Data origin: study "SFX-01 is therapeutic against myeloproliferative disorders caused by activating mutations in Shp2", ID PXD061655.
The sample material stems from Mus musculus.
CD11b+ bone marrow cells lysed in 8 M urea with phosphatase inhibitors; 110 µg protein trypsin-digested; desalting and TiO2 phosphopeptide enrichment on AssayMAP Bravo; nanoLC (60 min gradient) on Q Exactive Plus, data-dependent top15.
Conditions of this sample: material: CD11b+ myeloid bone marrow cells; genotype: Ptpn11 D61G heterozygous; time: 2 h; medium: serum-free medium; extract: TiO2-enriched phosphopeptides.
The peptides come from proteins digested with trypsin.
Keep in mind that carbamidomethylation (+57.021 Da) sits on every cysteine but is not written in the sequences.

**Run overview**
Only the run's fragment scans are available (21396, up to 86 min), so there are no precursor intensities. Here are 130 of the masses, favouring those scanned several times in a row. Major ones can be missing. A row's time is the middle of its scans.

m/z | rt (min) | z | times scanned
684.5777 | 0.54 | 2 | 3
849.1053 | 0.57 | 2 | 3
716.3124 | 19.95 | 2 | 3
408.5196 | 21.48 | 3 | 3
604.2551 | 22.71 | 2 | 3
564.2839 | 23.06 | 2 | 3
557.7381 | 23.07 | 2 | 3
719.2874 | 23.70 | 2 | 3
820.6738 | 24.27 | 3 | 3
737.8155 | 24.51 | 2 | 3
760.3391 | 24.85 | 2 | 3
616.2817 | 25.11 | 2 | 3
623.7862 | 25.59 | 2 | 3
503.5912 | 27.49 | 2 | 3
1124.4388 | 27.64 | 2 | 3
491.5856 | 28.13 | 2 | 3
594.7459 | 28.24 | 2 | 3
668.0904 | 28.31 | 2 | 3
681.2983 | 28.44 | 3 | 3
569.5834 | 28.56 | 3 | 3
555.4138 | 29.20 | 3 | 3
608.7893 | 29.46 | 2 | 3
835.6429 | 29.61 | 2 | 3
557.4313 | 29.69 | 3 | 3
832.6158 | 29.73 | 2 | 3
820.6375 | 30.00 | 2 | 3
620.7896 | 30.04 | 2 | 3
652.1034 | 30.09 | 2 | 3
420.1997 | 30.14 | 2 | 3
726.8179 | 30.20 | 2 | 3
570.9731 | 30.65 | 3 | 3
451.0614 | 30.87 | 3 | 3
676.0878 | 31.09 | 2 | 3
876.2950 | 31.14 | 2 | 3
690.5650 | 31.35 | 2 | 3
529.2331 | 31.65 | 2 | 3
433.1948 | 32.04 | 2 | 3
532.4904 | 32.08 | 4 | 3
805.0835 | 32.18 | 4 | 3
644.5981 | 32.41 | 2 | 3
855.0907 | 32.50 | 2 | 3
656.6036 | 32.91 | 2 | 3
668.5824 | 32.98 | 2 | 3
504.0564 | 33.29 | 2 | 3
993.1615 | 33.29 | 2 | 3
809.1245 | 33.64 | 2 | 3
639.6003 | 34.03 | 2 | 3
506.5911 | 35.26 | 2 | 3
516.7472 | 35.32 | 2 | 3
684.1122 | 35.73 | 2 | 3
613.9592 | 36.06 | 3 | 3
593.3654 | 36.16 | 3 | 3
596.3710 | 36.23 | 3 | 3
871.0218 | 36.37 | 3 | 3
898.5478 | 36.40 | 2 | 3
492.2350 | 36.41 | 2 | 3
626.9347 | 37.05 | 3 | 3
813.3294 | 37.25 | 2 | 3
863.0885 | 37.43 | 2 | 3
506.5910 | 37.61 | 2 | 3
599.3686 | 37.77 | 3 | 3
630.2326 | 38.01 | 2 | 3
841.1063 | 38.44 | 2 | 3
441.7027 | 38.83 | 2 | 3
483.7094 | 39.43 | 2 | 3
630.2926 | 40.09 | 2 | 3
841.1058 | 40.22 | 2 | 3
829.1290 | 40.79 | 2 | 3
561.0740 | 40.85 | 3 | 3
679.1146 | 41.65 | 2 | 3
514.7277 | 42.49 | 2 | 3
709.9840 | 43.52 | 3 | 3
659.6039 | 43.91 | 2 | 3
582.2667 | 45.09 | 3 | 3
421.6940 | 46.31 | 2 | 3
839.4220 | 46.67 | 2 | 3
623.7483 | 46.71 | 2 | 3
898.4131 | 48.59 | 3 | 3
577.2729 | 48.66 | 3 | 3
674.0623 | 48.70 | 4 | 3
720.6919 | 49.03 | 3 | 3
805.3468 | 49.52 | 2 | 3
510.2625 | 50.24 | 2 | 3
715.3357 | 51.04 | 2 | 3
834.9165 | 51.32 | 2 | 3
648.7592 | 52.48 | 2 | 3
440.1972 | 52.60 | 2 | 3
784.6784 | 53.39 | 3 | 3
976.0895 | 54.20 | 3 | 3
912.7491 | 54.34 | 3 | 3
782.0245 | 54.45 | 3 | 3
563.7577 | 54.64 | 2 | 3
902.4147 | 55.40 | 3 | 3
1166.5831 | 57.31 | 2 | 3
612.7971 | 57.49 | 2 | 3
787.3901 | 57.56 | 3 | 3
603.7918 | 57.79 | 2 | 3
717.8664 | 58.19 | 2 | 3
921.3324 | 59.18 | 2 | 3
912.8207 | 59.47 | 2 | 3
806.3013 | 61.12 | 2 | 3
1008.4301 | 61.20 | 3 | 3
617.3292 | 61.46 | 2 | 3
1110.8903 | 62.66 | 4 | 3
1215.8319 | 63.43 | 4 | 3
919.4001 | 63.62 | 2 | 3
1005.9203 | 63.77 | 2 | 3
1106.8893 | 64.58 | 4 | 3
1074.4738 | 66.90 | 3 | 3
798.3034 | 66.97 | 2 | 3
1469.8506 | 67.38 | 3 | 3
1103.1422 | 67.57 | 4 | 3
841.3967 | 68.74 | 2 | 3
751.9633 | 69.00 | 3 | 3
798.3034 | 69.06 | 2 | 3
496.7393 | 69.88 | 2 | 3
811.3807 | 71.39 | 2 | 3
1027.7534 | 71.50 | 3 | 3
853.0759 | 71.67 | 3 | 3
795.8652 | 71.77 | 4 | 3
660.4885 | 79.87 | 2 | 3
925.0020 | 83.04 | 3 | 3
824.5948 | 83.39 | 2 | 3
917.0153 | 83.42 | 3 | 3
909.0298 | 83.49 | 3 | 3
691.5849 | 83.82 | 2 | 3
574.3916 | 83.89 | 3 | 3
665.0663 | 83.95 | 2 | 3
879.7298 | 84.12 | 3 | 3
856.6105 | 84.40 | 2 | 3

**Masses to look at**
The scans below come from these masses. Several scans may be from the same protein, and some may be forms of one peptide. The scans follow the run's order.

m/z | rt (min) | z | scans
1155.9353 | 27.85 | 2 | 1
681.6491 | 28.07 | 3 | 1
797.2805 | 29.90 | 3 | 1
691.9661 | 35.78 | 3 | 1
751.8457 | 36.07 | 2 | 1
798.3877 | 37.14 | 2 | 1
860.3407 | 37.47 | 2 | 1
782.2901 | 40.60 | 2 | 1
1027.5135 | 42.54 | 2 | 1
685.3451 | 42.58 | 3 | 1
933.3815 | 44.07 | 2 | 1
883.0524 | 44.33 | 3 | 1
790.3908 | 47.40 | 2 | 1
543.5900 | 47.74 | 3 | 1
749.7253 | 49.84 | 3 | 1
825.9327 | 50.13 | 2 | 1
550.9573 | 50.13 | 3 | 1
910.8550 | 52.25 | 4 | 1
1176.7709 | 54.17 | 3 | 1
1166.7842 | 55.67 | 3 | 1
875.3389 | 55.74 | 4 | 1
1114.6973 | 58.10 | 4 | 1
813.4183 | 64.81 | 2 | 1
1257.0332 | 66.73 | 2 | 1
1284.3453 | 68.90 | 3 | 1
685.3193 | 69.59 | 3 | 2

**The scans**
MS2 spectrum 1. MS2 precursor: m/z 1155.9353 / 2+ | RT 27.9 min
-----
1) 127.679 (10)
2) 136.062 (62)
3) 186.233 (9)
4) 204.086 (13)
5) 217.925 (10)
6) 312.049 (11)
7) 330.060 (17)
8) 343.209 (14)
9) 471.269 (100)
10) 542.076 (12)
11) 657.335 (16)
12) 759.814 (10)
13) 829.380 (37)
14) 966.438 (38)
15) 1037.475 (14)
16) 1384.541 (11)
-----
Top candidate: IETDEES[+79.9663]CDNAHGDADQPAR with an M+1 precursor (likely) / IET[+79.9663]DEESCDNAHGDADQPAR with an M+1 precursor (long shot)
Too few site-determining ions to place the modification firmly.
Interpreted peaks for the first candidate: 343.209 y3+, 471.269 y4+, 657.335 y6+, 829.380 y8+, 966.438 y9+, 1037.475 y10+

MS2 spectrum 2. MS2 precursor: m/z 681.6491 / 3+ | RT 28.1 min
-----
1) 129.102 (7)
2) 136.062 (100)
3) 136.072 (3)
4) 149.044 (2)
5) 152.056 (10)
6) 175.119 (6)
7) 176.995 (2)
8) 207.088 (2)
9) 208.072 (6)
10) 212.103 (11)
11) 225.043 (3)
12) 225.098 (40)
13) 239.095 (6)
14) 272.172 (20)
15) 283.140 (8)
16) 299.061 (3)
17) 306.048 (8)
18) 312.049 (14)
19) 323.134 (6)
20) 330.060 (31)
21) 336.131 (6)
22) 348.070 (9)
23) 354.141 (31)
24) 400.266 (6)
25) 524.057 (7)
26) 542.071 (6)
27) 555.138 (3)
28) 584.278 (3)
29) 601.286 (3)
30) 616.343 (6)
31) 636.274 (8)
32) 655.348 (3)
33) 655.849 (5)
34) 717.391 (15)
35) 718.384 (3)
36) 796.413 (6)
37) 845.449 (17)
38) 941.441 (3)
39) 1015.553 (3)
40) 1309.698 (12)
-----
Top candidate: SHEPNAPGS[+79.9663]AGIQTSEKPR (near certain)
Interpreted peaks: 175.119 y1+, 207.088 b2-H2O+, 212.103 PN internal, 225.098 b2+, 272.172 y2+, 283.140 PNA internal, 336.131 b3-H2O+, 354.141 b3+, 400.266 y3+, 616.343 y5+, 636.274 b6+, 655.348 y13-H3PO4++, 717.391 y6+, 796.413 y16-H3PO4++, 845.449 y7+, 1015.553 y9+, 1309.698 y13-H3PO4+

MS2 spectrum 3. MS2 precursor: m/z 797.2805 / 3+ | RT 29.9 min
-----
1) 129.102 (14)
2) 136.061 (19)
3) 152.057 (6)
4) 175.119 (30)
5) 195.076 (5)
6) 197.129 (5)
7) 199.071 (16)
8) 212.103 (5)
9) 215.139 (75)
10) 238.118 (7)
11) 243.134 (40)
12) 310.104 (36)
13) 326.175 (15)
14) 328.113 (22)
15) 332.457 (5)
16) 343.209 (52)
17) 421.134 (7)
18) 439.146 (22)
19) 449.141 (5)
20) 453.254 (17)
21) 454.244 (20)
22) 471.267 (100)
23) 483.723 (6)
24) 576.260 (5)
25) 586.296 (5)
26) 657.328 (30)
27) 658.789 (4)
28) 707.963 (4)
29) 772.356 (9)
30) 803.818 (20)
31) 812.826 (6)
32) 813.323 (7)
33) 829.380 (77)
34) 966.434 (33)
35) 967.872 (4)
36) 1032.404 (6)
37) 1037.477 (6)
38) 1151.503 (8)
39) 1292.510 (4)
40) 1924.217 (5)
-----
Top candidate: IET[+79.9663]DEES[+79.9663]CDNAHGDADQPAR (near certain)
Interpreted peaks: 175.119 y1+, 215.139 a2+, 243.134 b2+, 326.175 b3-H3PO4+, 343.209 y3+, 453.254 y4-H2O+, 454.244 y4-NH3+, 471.267 y4+, 483.723 y9++, 576.260 y11++, 586.296 y5+, 657.328 y6+, 772.356 y7+, 812.826 y15-H3PO4++, 813.323 y15-H3PO4++ isotope, 829.380 y8+, 966.434 y9+, 1037.477 y10+

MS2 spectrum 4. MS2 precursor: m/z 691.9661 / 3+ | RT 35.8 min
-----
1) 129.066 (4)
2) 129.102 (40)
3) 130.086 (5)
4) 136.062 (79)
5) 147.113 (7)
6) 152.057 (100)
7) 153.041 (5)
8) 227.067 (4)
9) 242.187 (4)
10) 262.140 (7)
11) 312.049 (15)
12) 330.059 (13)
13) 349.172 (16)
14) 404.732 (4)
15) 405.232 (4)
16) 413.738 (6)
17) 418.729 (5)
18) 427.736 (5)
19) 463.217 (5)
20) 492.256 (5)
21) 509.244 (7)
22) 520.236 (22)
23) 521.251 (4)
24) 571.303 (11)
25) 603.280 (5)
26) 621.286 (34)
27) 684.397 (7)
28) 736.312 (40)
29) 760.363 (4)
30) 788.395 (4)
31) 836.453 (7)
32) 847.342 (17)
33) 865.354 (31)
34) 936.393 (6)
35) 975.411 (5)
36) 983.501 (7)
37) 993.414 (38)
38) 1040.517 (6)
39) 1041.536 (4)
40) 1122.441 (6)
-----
Top candidate: KLEEALS[+79.9663]TEGAEDTGNSDK (very likely) / KLEEALST[+79.9663]EGAEDTGNSDK (long shot)
Too few site-determining ions to place the modification firmly.
Interpreted peaks for the first candidate: 129.066 GA internal, 129.102 y1-H2O+, 130.086 y1-NH3+, 147.113 y1+, 242.187 b2+, 262.140 y2+, 349.172 y3+, 427.736 b8-H3PO4++, 463.217 y4+, 492.256 b9-H3PO4++, 520.236 y5+, 603.280 y6-H2O+, 621.286 y6+, 684.397 b6+, 736.312 y7+, 847.342 y8-H2O+, 865.354 y8+, 936.393 y9+, 975.411 y10-H2O+, 983.501 b9-H3PO4+, 993.414 y10+, 1040.517 b10-H3PO4+

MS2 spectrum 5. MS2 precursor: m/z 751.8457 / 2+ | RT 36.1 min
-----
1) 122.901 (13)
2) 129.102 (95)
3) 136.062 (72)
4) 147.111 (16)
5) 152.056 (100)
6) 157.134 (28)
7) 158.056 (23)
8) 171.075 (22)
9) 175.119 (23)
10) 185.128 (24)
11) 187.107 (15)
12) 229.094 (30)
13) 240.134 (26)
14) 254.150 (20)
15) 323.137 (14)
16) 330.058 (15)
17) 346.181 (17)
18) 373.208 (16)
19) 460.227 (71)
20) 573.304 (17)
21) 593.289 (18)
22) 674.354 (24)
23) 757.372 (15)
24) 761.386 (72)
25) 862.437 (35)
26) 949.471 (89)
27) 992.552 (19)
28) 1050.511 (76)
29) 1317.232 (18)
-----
Top candidate: ALS[+79.9663]TTSTSTINGNR (very likely) / ALST[+79.9663]TSTSTINGNR (long shot)
Too few site-determining ions to place the modification firmly.
Interpreted peaks for the first candidate: 157.134 a2+, 175.119 y1+, 185.128 b2+, 254.150 b3-H3PO4+, 346.181 y3+, 460.227 y4+, 573.304 y5+, 674.354 y6+, 761.386 y7+, 862.437 y8+, 949.471 y9+, 1050.511 y10+

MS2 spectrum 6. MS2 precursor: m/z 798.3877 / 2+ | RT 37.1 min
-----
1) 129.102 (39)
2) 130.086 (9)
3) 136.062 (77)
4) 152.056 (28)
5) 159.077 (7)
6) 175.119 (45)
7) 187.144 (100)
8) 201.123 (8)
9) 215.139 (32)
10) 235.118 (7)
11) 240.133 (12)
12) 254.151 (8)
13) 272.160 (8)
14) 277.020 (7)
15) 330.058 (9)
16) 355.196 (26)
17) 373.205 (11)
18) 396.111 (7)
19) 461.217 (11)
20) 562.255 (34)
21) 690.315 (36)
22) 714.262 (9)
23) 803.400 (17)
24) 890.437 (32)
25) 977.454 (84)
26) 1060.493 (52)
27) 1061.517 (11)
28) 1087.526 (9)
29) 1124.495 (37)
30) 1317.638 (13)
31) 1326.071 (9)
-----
Top candidate: TLGTVM[+15.9949]SSIQTGNDR (near certain)
Interpreted peaks: 159.077 GT internal, 175.119 y1+, 187.144 a2+, 201.123 TV internal, 215.139 b2+, 254.151 b3-H2O+, 272.160 b3+, 355.196 b4-H2O+, 373.205 b4+, 461.217 y4+, 562.255 y5+, 690.315 y6+, 803.400 y7+, 890.437 y8+, 977.454 y9+, 1060.493 y10-CH4SO+, 1124.495 y10+, 1317.638 y13-CH4SO+

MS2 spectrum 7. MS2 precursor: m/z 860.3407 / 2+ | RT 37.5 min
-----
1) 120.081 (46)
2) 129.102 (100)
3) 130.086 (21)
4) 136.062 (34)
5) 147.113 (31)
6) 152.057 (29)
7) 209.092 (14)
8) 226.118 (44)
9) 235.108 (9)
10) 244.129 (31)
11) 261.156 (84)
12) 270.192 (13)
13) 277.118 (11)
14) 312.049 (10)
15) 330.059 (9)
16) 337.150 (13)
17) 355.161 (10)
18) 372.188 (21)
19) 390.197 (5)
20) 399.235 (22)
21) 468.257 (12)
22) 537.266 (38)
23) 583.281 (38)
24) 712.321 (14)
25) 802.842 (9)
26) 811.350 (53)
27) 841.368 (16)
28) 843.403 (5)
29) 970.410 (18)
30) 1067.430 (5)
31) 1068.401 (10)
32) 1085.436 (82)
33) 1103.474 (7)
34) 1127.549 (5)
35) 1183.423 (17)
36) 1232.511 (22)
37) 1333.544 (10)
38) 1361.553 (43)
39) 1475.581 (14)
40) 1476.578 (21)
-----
Top candidate: RIES[+79.9663]DEEEDFENK (near certain)
Interpreted peaks: 120.081 imm F, 129.102 y1-H2O+, 130.086 y1-NH3+, 147.113 y1+, 244.129 y2-NH3+, 261.156 y2+, 270.192 b2+, 277.118 FE internal, 372.188 y3-H2O+, 390.197 y3+, 399.235 b3+, 468.257 b4-H3PO4+, 537.266 y4+, 583.281 b5-H3PO4+, 712.321 b6-H3PO4+, 811.350 precursor-H3PO4++, 841.368 b7-H3PO4+, 970.410 b8-H3PO4+, 1085.436 b9-H3PO4+, 1183.423 b9+, 1232.511 b10-H3PO4+, 1361.553 b11-H3PO4+, 1475.581 b12-H3PO4+, 1476.578 b12-H3PO4+ isotope

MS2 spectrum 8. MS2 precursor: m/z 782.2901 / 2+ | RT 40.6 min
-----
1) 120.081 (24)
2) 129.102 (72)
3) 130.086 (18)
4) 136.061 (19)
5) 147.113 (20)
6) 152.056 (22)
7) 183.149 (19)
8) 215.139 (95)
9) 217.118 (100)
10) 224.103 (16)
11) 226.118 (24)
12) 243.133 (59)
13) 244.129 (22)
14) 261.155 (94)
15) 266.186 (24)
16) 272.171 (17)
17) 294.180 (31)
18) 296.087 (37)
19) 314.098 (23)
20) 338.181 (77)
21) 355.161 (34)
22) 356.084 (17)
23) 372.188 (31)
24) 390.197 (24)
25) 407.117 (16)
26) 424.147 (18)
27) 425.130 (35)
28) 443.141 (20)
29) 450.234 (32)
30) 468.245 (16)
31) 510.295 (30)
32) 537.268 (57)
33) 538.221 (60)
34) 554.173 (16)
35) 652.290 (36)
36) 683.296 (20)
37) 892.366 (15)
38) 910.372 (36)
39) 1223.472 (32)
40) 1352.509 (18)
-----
Compared with scan 7, the neutral mass is about 156.10 Da lighter. The peaks in common include scan 7's y1+, y2+, y3+ and y4+. Shifted by that mass: that scan's b3+ to 243.133 (b2+ here).
Top candidate: IES[+79.9663]DEEEDFENK (near certain)
Interpreted peaks: 120.081 imm F, 129.102 y1-H2O+, 130.086 y1-NH3+, 147.113 y1+, 215.139 a2+, 243.133 b2+, 244.129 y2-NH3+, 261.155 y2+, 372.188 y3-H2O+, 390.197 y3+, 537.268 y4+, 652.290 y5+, 892.366 y7-H2O+, 910.372 y7+, 1223.472 y10-H3PO4+, 1352.509 y11-H3PO4+

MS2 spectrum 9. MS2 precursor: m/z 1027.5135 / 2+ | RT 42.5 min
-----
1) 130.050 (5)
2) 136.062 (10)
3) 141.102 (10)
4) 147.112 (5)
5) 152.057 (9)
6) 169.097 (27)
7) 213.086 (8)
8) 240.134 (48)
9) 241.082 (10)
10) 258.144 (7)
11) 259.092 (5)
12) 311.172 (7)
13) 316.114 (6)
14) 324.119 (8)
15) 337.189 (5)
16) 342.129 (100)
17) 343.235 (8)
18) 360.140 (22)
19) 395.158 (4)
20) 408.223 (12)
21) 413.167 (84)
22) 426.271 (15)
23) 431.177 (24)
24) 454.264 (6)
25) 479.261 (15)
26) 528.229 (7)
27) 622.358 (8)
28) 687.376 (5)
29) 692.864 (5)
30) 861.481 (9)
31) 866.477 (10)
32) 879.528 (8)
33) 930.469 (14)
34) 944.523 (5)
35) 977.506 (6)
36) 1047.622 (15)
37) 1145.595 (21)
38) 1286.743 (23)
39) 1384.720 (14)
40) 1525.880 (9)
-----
Top candidate: [+42.0106]-SETAPAAPAAPAPVEKT[+79.9663]PVK (near certain)
Interpreted peaks: 130.050 b1+, 141.102 AP-CO internal, 147.112 y1+, 169.097 AP internal, 240.134 APA internal, 241.082 b2-H2O+, 258.144 EK internal, 259.092 b2+, 311.172 APAA internal, 337.189 PAAP internal, 342.129 b3-H2O+, 343.235 y3+, 360.140 b3+, 408.223 PAAPA internal, 413.167 b4-H2O+, 426.271 y4-H3PO4+, 431.177 b4+, 454.264 PVEK internal, 479.261 PAAPAA internal, 528.229 b5+, 622.358 PAPVEK internal, 692.864 y13++, 879.528 y8-H3PO4+, 977.506 y8+, 1047.622 y10-H3PO4+, 1145.595 y10+, 1286.743 y13-H3PO4+, 1384.720 y13+, 1525.880 y16-H3PO4+

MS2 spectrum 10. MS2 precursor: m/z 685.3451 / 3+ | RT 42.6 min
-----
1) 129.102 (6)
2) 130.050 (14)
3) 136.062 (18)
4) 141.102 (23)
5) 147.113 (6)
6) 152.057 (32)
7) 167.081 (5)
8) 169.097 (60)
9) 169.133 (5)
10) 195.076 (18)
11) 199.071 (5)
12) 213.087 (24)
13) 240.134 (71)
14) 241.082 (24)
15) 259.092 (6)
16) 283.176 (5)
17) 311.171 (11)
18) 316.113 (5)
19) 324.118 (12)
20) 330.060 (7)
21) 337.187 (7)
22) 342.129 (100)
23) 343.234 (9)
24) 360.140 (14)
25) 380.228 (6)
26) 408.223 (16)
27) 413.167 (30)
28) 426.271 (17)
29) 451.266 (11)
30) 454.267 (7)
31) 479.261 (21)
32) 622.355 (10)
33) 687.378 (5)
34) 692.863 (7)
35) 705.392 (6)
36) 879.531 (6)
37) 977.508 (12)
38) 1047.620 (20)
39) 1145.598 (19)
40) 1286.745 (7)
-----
The same neutral mass as scan 9, at another charge and at about the same time. Recurring here: scan 9's b1+, b2+, b3+, y1+, y3+, y8+, y10+ and y13++.
Top candidate: [+42.0106]-SETAPAAPAAPAPVEKT[+79.9663]PVK (very likely)
Interpreted peaks: 129.102 y1-H2O+, 130.050 b1+, 141.102 AP-CO internal, 147.113 y1+, 169.097 AP internal, 240.134 APA internal, 241.082 b2-H2O+, 259.092 b2+, 311.171 APAA internal, 337.187 PAAP internal, 342.129 b3-H2O+, 343.234 y3+, 360.140 b3+, 408.223 PAAPA internal, 413.167 b4-H2O+, 426.271 y4-H3PO4+, 454.267 PVEK internal, 479.261 PAAPAA internal, 622.355 PAPVEK internal, 692.863 y13++, 879.531 y8-H3PO4+, 977.508 y8+, 1047.620 y10-H3PO4+, 1145.598 y10+, 1286.745 y13-H3PO4+

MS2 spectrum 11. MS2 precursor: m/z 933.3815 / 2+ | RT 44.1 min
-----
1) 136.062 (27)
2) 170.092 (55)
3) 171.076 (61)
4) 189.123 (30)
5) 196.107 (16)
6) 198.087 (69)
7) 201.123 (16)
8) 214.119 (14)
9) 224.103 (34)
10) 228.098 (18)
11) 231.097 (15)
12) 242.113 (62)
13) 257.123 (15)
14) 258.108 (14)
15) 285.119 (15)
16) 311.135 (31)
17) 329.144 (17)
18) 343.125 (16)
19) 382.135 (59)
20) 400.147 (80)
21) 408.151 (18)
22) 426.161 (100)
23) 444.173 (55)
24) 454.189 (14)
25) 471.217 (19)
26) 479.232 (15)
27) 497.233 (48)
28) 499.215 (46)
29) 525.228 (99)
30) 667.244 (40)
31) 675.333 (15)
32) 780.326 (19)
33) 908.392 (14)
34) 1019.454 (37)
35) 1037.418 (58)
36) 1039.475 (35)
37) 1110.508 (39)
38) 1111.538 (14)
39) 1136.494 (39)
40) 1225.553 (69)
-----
Top candidate: TS[+79.9663]ASDVDADNNHLGAEVA (likely) / TSAS[+79.9663]DVDADNNHLGAEVA (long shot) / T[+79.9663]SASDVDADNNHLGAEVA (long shot)
Too few site-determining ions to place the modification firmly.
Interpreted peaks for the first candidate: 171.076 b2-H3PO4+, 189.123 y2+, 242.113 b3-H3PO4+, 258.108 GAE internal, 329.144 b4-H3PO4+, 444.173 b5-H3PO4+, 1039.475 y10+, 1110.508 y11+, 1225.553 y12+

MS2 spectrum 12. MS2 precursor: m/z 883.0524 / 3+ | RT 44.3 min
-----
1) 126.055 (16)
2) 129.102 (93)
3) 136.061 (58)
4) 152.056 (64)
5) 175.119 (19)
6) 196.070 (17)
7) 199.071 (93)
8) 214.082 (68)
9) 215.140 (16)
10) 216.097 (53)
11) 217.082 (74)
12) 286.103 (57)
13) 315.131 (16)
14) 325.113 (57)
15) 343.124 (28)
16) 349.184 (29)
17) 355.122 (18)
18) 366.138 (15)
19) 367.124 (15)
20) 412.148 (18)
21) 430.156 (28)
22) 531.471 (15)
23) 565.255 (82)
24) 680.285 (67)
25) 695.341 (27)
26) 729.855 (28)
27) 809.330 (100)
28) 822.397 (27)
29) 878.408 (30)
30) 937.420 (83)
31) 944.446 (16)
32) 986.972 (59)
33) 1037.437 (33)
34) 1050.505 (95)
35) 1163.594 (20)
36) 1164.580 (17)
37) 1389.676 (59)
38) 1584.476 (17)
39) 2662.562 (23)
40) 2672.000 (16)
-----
Top candidate: GSSESQSLENAS[+79.9663]PEILKEDSESSR with an M+1 precursor (near certain)
Interpreted peaks: 175.119 y1+, 199.071 SE-H2O internal, 214.082 b3-H2O+, 216.097 SQ internal, 217.082 SE internal, 315.131 ENA internal, 343.124 b4-H2O+, 349.184 y3+, 430.156 b5-H2O+, 565.255 y5+, 680.285 y6+, 695.341 y12++, 729.855 y13-H3PO4++, 809.330 y7+, 822.397 y15-H3PO4++, 937.420 y8+, 986.972 y18-H3PO4++, 1050.505 y9+, 1163.594 y10+, 1389.676 y12+

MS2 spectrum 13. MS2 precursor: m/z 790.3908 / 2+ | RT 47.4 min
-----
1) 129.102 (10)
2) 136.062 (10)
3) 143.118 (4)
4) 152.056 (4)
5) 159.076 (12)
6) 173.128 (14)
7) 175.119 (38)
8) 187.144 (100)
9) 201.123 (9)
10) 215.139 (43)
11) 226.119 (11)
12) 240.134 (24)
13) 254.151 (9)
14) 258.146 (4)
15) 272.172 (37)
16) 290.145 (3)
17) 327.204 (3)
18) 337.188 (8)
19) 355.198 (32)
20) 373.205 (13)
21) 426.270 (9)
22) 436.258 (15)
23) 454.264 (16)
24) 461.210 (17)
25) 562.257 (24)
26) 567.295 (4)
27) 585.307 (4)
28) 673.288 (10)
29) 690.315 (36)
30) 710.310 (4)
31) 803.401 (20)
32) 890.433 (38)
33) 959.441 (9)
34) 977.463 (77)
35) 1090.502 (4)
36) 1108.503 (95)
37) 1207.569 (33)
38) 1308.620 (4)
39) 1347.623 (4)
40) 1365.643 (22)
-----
Relative to scan 6, the neutral mass is about 15.99 Da lighter. Shared peaks include scan 6's b4+, y1+, y4+, y5+, y6+, y7+, y8+ and y9+. Shifted by that mass: that scan's y10+ to 1108.503.
Top candidate: TLGTVMSSIQTGNDR (near certain)
Interpreted peaks: 159.076 GT internal, 173.128 TV-CO internal, 175.119 y1+, 187.144 a2+, 201.123 TV internal, 215.139 b2+, 240.134 GTV-H2O internal, 254.151 b3-H2O+, 258.146 GTV internal, 290.145 y2+, 355.198 b4-H2O+, 373.205 b4+, 454.264 b5-H2O+, 461.210 y4+, 562.257 y5+, 585.307 b6-H2O+, 673.288 y6-NH3+, 690.315 y6+, 803.401 y7+, 890.433 y8+, 977.463 y9+, 1090.502 y10-H2O+, 1108.503 y10+, 1207.569 y11+, 1308.620 y12+, 1347.623 y13-H2O+, 1365.643 y13+

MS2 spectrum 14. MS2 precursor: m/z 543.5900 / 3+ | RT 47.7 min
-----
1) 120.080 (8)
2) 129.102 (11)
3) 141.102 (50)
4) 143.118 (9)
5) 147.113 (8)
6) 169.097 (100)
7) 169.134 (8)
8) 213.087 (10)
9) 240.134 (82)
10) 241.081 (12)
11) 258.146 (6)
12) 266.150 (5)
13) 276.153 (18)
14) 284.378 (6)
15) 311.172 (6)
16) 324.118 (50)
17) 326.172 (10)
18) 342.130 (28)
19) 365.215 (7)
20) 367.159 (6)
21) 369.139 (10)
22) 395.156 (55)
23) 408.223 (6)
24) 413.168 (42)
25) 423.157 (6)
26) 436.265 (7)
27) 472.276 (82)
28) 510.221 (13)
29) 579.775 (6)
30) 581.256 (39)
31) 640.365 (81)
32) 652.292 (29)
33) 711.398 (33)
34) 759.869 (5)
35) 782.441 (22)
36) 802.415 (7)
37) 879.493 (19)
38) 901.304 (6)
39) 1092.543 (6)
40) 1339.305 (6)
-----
Top candidate: [+42.0106]-S[+79.9663]ETAPAAPAAPAPVEK (likely) / [+42.0106]-SET[+79.9663]APAAPAAPAPVEK (long shot)
Too few site-determining ions to place the modification firmly.
Interpreted peaks for the first candidate: 129.102 y1-H2O+, 141.102 AP-CO internal, 147.113 y1+, 169.097 AP internal, 240.134 APA internal, 241.081 b2-H3PO4+, 258.146 y2-H2O+, 266.150 PAP internal, 276.153 y2+, 311.172 APAA internal, 326.172 PVE internal, 342.130 b3-H3PO4+, 365.215 PAPV internal, 408.223 PAAPA internal, 413.168 b4-H3PO4+, 472.276 y4+, 510.221 b5-H3PO4+, 581.256 b6-H3PO4+, 640.365 y6+, 652.292 b7-H3PO4+, 711.398 y7+, 782.441 y8+, 879.493 y9+

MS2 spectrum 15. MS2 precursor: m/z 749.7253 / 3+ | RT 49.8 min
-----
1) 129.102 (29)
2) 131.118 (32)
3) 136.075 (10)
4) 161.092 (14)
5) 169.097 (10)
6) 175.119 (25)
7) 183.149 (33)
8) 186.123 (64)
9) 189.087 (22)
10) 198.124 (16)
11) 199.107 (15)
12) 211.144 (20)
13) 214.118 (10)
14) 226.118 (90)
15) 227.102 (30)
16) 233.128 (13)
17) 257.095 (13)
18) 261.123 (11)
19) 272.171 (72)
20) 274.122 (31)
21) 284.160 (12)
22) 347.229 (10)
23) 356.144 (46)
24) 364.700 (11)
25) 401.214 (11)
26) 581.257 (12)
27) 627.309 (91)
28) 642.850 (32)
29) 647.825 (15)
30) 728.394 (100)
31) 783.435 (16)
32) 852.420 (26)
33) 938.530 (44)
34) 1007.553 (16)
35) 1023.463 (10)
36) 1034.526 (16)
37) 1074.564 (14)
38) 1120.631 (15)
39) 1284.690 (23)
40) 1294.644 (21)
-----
Top candidate: TSIDKDIQKLS[+79.9663]PIPEEVVR (very likely)
Interpreted peaks: 161.092 a2+, 175.119 y1+, 189.087 b2+, 284.160 b3-H2O+, 356.144 PEE internal, 364.700 y6++, 728.394 y6+, 938.530 y8+, 1007.553 y9-H3PO4+, 1120.631 y10-H3PO4+

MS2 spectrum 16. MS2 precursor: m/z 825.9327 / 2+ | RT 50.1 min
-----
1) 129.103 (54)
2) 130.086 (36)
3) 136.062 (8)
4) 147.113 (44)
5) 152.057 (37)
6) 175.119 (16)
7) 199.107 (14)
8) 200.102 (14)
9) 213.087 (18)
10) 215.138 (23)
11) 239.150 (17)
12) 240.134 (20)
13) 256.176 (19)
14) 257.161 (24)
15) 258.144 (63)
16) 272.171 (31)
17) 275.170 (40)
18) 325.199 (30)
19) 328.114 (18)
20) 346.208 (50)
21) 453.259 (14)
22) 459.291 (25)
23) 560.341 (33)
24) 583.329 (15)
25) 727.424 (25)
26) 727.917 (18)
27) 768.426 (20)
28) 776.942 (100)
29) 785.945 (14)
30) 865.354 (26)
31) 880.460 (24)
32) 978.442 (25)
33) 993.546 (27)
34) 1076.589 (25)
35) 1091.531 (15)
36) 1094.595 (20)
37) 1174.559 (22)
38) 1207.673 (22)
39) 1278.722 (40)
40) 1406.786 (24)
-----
Top candidate: RVS[+79.9663]QEANLLTLAQK (near certain)
Interpreted peaks: 129.103 y1-H2O+, 130.086 y1-NH3+, 147.113 y1+, 200.102 AQ internal, 215.138 LT internal, 239.150 b2-NH3+, 256.176 b2+, 257.161 y2-H2O+, 258.144 y2-NH3+, 275.170 y2+, 325.199 b3-H3PO4+, 346.208 y3+, 453.259 b4-H3PO4+, 459.291 y4+, 560.341 y5+, 776.942 precursor-H3PO4++, 865.354 b7+, 880.460 b8-H3PO4+, 978.442 b8+, 993.546 b9-H3PO4+, 1091.531 b9+, 1094.595 b10-H3PO4+, 1174.559 b10-H2O+, 1207.673 b11-H3PO4+, 1278.722 b12-H3PO4+, 1406.786 b13-H3PO4+

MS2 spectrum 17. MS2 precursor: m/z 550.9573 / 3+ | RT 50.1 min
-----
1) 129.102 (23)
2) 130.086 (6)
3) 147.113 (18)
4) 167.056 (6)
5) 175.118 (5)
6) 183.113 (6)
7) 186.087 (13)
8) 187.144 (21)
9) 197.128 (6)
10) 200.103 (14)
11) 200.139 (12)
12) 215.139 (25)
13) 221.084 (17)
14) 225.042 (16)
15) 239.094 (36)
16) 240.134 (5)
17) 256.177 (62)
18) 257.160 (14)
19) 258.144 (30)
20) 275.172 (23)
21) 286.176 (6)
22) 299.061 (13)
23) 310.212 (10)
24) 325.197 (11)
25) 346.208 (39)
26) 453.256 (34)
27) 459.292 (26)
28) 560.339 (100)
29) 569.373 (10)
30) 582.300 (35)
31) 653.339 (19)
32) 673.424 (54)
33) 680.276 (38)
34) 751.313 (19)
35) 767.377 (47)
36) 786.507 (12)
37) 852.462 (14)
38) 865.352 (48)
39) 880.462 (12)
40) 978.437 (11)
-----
The same neutral mass as scan 16, at another charge and at about the same time. Recurring here: that scan's b2+, b7+, b8+, y1+, y2+, y3+, y4+ and y5+.
Top candidate: RVS[+79.9663]QEANLLTLAQK (near certain)
Interpreted peaks: 129.102 y1-H2O+, 130.086 y1-NH3+, 147.113 y1+, 186.087 AN internal, 187.144 LT-CO internal, 197.128 LT-H2O internal, 200.103 AQ internal, 215.139 LT internal, 256.177 b2+, 257.160 y2-H2O+, 258.144 y2-NH3+, 275.172 y2+, 286.176 TLA internal, 325.197 b3-H3PO4+, 346.208 y3+, 453.256 b4-H3PO4+, 459.292 y4+, 560.339 y5+, 582.300 b5-H3PO4+, 673.424 y6+, 680.276 b5+, 751.313 b6+, 767.377 b7-H3PO4+, 786.507 y7+, 865.352 b7+, 880.462 b8-H3PO4+, 978.437 b8+

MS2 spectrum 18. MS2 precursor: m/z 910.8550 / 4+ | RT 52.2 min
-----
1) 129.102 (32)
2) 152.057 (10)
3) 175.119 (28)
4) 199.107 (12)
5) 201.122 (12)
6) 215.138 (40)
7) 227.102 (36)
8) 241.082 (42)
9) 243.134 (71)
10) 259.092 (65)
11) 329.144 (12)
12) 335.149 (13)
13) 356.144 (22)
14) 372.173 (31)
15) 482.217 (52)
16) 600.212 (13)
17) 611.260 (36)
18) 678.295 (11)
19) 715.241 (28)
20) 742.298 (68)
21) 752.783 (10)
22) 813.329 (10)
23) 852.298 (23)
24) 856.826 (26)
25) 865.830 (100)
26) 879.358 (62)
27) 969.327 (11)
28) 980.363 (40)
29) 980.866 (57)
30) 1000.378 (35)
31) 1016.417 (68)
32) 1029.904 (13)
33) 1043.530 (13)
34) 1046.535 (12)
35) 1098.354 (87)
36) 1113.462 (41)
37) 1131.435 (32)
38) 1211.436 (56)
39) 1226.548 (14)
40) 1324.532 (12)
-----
Top candidate: KEDNS[+79.9663]EGEEILEEVGGDPEEEDDHHMEFCR (near certain)
Interpreted peaks: 175.119 y1+, 199.107 PE-CO internal, 215.138 EI-CO internal, 227.102 PE internal, 241.082 EE-H2O internal, 243.134 EI internal, 259.092 EE internal, 329.144 VGGD internal, 335.149 y2+, 356.144 b3-NH3+, 372.173 EEI internal, 482.217 y3+, 600.212 PEEED internal, 611.260 y4+, 678.295 b12-H3PO4++, 715.241 PEEEDD internal, 742.298 y5+, 752.783 y11++, 856.826 y13-H2O++, 865.830 y13++, 879.358 y6+, 969.327 b8+, 980.363 y16++, 980.866 y16++ isotope, 1000.378 b9-H3PO4+, 1016.417 y7+, 1029.904 y17++, 1098.354 b9+, 1113.462 b10-H3PO4+, 1131.435 y8+, 1211.436 b10+, 1226.548 b11-H3PO4+, 1324.532 b11+

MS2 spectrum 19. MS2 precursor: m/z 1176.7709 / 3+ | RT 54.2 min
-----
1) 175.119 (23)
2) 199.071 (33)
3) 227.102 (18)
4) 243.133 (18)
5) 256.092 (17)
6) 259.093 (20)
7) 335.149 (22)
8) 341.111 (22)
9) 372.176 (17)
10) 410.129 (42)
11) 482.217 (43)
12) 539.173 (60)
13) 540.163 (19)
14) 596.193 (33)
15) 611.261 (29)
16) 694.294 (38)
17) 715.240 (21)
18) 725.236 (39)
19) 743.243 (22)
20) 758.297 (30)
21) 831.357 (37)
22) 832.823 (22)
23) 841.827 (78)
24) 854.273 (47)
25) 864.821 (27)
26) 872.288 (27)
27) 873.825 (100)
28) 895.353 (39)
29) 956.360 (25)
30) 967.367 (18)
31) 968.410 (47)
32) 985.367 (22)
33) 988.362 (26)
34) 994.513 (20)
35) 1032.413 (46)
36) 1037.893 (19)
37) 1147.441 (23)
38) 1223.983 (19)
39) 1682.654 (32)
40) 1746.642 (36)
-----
Relative to scan 18, the neutral mass is about 112.10 Da lighter. The peaks in common include that scan's y1+, y2+, y3+ and y4+.
Top candidate: EDNS[+79.9663]EGEEILEEVGGDPEEEDDHHM[+15.9949]EFCR (near certain)
Interpreted peaks: 175.119 y1+, 227.102 PE internal, 243.133 EI internal, 259.093 EE internal, 335.149 y2+, 341.111 b3-H2O+, 372.176 EEI internal, 482.217 y3+, 611.261 y4+, 694.294 y5-CH4SO+, 715.240 PEEEDD internal, 743.243 b7-H3PO4+, 758.297 y5+, 831.357 y6-CH4SO+, 841.827 y13-CH4SO++, 864.821 y13-H2O++, 872.288 b8-H3PO4+, 873.825 y13++, 895.353 y6+, 956.360 y16-CH4SO++, 968.410 y7-CH4SO+, 985.367 b9-H3PO4+, 988.362 y16++, 1032.413 y7+, 1037.893 y17++, 1147.441 y8+, 1682.654 y13-CH4SO+, 1746.642 y13+

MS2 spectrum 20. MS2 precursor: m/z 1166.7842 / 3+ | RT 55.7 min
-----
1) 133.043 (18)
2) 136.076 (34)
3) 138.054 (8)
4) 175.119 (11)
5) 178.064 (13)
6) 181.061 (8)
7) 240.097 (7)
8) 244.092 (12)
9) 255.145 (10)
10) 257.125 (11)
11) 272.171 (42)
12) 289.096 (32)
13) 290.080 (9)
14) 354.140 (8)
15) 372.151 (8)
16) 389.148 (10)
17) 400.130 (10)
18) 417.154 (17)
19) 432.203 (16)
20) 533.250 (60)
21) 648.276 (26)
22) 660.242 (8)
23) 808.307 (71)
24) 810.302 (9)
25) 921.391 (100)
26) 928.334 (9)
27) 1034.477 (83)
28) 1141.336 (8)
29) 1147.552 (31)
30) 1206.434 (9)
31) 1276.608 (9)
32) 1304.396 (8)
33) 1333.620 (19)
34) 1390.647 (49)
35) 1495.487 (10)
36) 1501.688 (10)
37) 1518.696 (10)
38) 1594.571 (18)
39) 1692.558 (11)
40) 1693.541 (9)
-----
Top candidate: DGYET[+79.9663]DHQDYCEVCQQGGEIILCDTCPR (near certain)
Interpreted peaks: 133.043 imm C(cam), 136.076 imm Y, 175.119 y1+, 244.092 QD internal, 255.145 y2-NH3+, 257.125 QQ internal, 272.171 y2+, 289.096 CQ internal, 290.080 CE internal, 372.151 QGGE internal, 389.148 CEV internal, 417.154 CQQ internal, 432.203 y3+, 533.250 y4+, 648.276 y5+, 808.307 y6+, 921.391 y7+, 928.334 b8-H3PO4+, 1034.477 y8+, 1141.336 b9+, 1147.552 y9+, 1206.434 b10-H3PO4+, 1276.608 y10+, 1304.396 b10+, 1333.620 y11+, 1390.647 y12+, 1495.487 b12-H3PO4+, 1501.688 y13-NH3+, 1518.696 y13+, 1594.571 b13-H3PO4+, 1692.558 b13+

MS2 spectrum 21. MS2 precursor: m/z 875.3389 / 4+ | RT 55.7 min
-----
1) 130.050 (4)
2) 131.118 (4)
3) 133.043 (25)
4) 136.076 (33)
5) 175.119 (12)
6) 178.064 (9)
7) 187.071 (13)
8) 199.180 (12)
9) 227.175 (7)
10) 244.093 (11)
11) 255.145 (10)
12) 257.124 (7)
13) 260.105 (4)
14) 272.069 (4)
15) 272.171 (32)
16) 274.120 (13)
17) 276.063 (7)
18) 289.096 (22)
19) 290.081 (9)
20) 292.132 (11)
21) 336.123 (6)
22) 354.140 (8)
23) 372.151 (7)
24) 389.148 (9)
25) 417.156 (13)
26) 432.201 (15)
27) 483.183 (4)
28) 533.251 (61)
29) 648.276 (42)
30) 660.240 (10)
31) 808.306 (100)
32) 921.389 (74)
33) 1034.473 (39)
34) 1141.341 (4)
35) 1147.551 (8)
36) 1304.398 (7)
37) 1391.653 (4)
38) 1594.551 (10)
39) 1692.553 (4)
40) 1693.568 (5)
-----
Same neutral mass as scan 20, at another charge and at about the same time. The peaks in common include that scan's y2+, y3+, y4+, y5+, y6+, y7+, y8+ and y9+.
Top candidate: DGYET[+79.9663]DHQDYCEVCQQGGEIILCDTCPR (very likely)
Interpreted peaks: 133.043 imm C(cam), 136.076 imm Y, 175.119 y1+, 187.071 GE internal, 199.180 II-CO internal, 227.175 II internal, 244.093 QD internal, 255.145 y2-NH3+, 257.124 QQ internal, 260.105 VC internal, 272.069 CE-H2O internal, 272.171 y2+, 274.120 LC internal, 276.063 CD internal, 289.096 CQ internal, 290.081 CE internal, 372.151 QGGE internal, 389.148 CEV internal, 417.156 CQQ internal, 432.201 y3+, 533.251 y4+, 648.276 y5+, 808.306 y6+, 921.389 y7+, 1034.473 y8+, 1141.341 b9+, 1147.551 y9+, 1304.398 b10+, 1692.553 b13+, 1693.568 b13+ isotope

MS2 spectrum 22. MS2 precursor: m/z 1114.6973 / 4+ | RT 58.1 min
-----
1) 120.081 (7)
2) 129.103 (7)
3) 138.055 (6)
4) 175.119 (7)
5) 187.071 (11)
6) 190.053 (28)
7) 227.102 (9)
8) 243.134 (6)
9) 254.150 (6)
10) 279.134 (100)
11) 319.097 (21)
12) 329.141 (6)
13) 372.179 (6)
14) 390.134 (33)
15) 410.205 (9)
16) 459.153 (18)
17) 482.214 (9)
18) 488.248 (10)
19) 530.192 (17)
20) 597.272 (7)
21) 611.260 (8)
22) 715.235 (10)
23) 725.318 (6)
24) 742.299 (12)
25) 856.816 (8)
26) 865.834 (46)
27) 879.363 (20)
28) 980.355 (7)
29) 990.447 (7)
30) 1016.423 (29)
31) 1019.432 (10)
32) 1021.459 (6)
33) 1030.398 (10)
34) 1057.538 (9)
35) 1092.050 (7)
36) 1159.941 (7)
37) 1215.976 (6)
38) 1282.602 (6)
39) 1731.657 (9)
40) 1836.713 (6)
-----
Top candidate: EGIQWEAKEDNS[+79.9663]EGEEILEEVGGDPEEEDDHHMEFCR with an M+2 precursor (very likely)
Interpreted peaks: 120.081 imm F, 175.119 y1+, 187.071 b2+, 372.179 EEI internal, 410.205 b4-H2O+, 482.214 y3+, 597.272 b5-NH3+, 611.260 y4+, 715.235 PEEEDD internal, 725.318 b6-H2O+, 742.299 y5+, 856.816 y13-H2O++, 865.834 y13++, 879.363 y6+, 980.355 y16++, 1016.423 y7+

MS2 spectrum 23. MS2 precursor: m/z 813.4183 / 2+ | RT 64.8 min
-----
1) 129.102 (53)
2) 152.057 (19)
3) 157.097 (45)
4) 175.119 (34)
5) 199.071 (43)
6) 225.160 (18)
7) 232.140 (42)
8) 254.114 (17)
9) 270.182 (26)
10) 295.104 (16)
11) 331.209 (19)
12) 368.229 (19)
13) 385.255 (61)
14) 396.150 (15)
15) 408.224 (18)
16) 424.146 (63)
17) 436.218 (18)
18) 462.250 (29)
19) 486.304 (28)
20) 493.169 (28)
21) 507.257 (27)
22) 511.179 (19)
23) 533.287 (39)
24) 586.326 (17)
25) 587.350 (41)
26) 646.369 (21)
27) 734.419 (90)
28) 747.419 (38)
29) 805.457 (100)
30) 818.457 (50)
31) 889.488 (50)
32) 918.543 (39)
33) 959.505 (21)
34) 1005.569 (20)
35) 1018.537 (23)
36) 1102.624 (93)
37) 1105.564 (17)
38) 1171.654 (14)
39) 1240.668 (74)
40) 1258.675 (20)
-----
Top candidate: GVLSS[+79.9663]PSLAFTTPIR (near certain)
Interpreted peaks: 129.102 a2+, 157.097 b2+, 175.119 y1+, 270.182 b3+, 368.229 y3-NH3+, 385.255 y3+, 486.304 y4+, 586.326 y11-H3PO4++, 587.350 y5+, 734.419 y6+, 805.457 y7+, 918.543 y8+, 1005.569 y9+, 1102.624 y10+, 1171.654 y11-H3PO4+, 1240.668 b13-H3PO4+, 1258.675 y12-H3PO4+

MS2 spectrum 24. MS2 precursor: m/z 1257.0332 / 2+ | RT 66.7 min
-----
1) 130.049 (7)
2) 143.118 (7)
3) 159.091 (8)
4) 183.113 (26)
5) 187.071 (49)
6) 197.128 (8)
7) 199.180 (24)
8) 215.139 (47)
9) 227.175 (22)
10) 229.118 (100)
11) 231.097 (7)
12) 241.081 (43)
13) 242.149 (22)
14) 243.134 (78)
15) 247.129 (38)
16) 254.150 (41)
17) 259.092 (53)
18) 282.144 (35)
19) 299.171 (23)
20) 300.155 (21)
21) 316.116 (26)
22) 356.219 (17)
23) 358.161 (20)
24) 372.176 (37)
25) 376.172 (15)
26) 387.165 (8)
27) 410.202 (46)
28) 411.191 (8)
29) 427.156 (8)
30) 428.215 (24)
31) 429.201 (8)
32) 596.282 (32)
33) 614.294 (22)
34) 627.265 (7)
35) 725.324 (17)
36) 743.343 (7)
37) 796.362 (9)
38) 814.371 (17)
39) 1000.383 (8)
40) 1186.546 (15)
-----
Top candidate: EGIQWEAKEDNS[+79.9663]EGEEILEEV (very likely)
Interpreted peaks: 159.091 imm W, 187.071 b2+, 199.180 IL-CO internal, 215.139 EI-CO internal, 227.175 IL internal, 229.118 y2-H2O+, 231.097 EE-CO internal, 241.081 EE-H2O internal, 242.149 IQ internal, 243.134 EI internal, 247.129 y2+, 259.092 EE internal, 282.144 b3-H2O+, 299.171 GIQ internal, 300.155 b3+, 316.116 EGE internal, 356.219 EIL internal, 358.161 y3-H2O+, 372.176 EEI internal, 376.172 y3+, 387.165 WEA internal, 410.202 b4-H2O+, 411.191 b4-NH3+, 428.215 b4+, 429.201 GEEI internal, 596.282 b5-H2O+, 614.294 b5+, 725.324 b6-H2O+, 743.343 b6+, 796.362 b7-H2O+, 814.371 b7+, 1186.546 b10+

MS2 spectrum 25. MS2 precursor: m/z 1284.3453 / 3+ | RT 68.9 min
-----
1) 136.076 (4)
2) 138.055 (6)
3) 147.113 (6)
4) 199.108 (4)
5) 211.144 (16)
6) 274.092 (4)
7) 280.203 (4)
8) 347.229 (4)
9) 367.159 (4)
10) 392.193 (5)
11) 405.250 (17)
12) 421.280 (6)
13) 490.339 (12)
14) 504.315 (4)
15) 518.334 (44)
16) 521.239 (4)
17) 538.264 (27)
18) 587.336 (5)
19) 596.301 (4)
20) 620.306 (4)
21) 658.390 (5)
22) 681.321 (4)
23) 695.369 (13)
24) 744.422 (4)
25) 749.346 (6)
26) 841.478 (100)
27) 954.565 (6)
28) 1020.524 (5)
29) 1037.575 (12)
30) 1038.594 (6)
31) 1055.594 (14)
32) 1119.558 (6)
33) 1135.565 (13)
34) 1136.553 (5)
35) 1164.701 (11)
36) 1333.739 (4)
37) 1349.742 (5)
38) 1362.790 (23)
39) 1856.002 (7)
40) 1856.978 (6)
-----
Top candidate: AS[+79.9663]PATQPPPLLPPSTPGPDATVVGSAPTPLLPPSATAAVK with an M+2 precursor (long shot) / ASPAT[+79.9663]QPPPLLPPSTPGPDATVVGSAPTPLLPPSATAAVK with an M+2 precursor (long shot) / ASPATQPPPLLPPSTPGPDATVVGS[+79.9663]APTPLLPPSATAAVK with an M+2 precursor (long shot)
Too few site-determining ions to place the modification firmly.
Interpreted peaks for the first candidate: 147.113 y1+, 199.108 TP internal, 211.144 PL internal, 367.159 PGPD internal, 405.250 PPPL internal, 421.280 PPLL internal, 518.334 PPPLL internal, 538.264 b6-H3PO4+, 744.422 y8+, 841.478 y9+, 954.565 y10+, 1055.594 b11-H3PO4+, 1135.565 b11-H2O+, 1164.701 y12+, 1362.790 y14+

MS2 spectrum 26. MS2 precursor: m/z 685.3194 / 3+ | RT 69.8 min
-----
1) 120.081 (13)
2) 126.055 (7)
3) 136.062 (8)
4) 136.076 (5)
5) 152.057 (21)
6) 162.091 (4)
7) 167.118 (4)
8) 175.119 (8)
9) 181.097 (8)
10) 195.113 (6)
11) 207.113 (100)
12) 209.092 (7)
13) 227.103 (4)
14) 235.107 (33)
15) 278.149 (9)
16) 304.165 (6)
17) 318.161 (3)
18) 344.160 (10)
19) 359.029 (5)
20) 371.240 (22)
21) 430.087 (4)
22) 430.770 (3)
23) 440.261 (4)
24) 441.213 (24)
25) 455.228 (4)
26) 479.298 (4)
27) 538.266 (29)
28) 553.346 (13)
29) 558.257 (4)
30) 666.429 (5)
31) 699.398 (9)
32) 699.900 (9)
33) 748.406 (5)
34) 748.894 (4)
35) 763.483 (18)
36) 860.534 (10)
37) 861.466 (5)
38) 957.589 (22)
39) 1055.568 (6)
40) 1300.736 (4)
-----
Top candidate: SFEPPPYT[+79.9663]PPPILS[+79.9663]PVR (likely) / SFEPPPY[+79.9663]TPPPILS[+79.9663]PVR (long shot)
Too few site-determining ions to place the modification firmly.
Interpreted peaks for the first candidate: 120.081 imm F, 136.076 imm Y, 167.118 PP-CO internal, 175.119 y1+, 195.113 PP internal, 207.113 a2+, 209.092 EP-H2O internal, 227.103 EP internal, 235.107 b2+, 371.240 y3+, 430.770 y8-H3PO4++, 440.261 y4-H3PO4+, 455.228 PPPY internal, 479.298 y9-H3PO4++, 553.346 y5-H3PO4+, 558.257 b5+, 666.429 y6-H3PO4+, 763.483 y7-H3PO4+, 860.534 y8-H3PO4+, 861.466 y7+, 957.589 y9-H3PO4+, 1055.568 y9+

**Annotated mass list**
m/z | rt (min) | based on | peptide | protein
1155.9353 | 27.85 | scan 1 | IETDEES[+79.9663]CDNAHGDADQPAR with an M+1 precursor (site uncertain) | Rsf1
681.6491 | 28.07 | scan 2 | SHEPNAPGS[+79.9663]AGIQTSEKPR | Mideas
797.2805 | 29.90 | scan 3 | IET[+79.9663]DEES[+79.9663]CDNAHGDADQPAR | Rsf1
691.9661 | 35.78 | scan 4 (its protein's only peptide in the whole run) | KLEEALS[+79.9663]TEGAEDTGNSDK (site uncertain) | Ppm1g (rests on one peptide)
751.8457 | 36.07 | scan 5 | ALS[+79.9663]TTSTSTINGNR (site uncertain) | Ccm2
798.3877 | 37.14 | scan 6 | TLGTVM[+15.9949]SSIQTGNDR | Mcemp1
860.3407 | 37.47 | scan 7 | RIES[+79.9663]DEEEDFENK | Rsf1
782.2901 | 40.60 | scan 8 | IES[+79.9663]DEEEDFENK | Rsf1
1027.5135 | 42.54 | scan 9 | [+42.0106]-SETAPAAPAAPAPVEKT[+79.9663]PVK | H1-3
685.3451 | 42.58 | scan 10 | [+42.0106]-SETAPAAPAAPAPVEKT[+79.9663]PVK | H1-3
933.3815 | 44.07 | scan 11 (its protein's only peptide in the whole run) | TS[+79.9663]ASDVDADNNHLGAEVA (site uncertain) | Sema4a (rests on one peptide)
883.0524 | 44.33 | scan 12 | GSSESQSLENAS[+79.9663]PEILKEDSESSR with an M+1 precursor | Rsf1
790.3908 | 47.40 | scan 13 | TLGTVMSSIQTGNDR | Mcemp1
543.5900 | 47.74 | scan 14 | [+42.0106]-S[+79.9663]ETAPAAPAAPAPVEK (site uncertain) | H1-3
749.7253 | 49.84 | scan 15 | TSIDKDIQKLS[+79.9663]PIPEEVVR | Rsf1
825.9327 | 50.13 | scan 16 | RVS[+79.9663]QEANLLTLAQK | Mideas
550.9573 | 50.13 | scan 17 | RVS[+79.9663]QEANLLTLAQK | Mideas
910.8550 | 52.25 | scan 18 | KEDNS[+79.9663]EGEEILEEVGGDPEEEDDHHMEFCR | Chd4
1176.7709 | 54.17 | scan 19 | EDNS[+79.9663]EGEEILEEVGGDPEEEDDHHM[+15.9949]EFCR | Chd4
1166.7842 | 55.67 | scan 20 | DGYET[+79.9663]DHQDYCEVCQQGGEIILCDTCPR | Chd4 (or a close relative)
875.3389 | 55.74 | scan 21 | DGYET[+79.9663]DHQDYCEVCQQGGEIILCDTCPR | Chd4 (or a close relative)
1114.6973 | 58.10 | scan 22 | EGIQWEAKEDNS[+79.9663]EGEEILEEVGGDPEEEDDHHMEFCR with an M+2 precursor | Chd4
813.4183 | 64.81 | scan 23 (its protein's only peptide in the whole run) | GVLSS[+79.9663]PSLAFTTPIR | Nup35 (rests on one peptide)
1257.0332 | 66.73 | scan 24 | EGIQWEAKEDNS[+79.9663]EGEEILEEV | Chd4
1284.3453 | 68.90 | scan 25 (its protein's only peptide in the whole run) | AS[+79.9663]PATQPPPLLPPSTPGPDATVVGSAPTPLLPPSATAAVK with an M+2 precursor (only a guess) | Khdrbs1, if the peptide is right (rests on one peptide)
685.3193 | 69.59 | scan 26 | SFEPPPYT[+79.9663]PPPILS[+79.9663]PVR (site uncertain) | Mideas

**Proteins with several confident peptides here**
- Scans 1, 3, 7, 8, 12 and 15: 5 peptides of Remodeling and spacing factor 1 (Rsf1, E9PWW9). These scans cover residues 598-616, 657-680, 1306-1325 and 1344-1356 of its 1441 residues.
- Scans 2, 16, 17 and 26: 3 peptides of Mitotic deacetylase associated SANT domain protein (Mideas, E9Q2I4). These scans cover residues 454-467, 640-656 and 980-998 of its 1089 residues.
- Scans 9, 10 and 14: 2 peptides of Histone H1.3 (H1-3, P43277). These scans cover residues 2-21 of its 221 residues.
- Scans 18, 19, 20, 21, 22 and 24: 5 peptides of Chromodomain-helicase-DNA-binding protein 4 (Chd4, Q6PDQ2). These scans cover residues 356-383 and 410-446 of its 1915 residues. 1 of the peptides could also come from a close relative.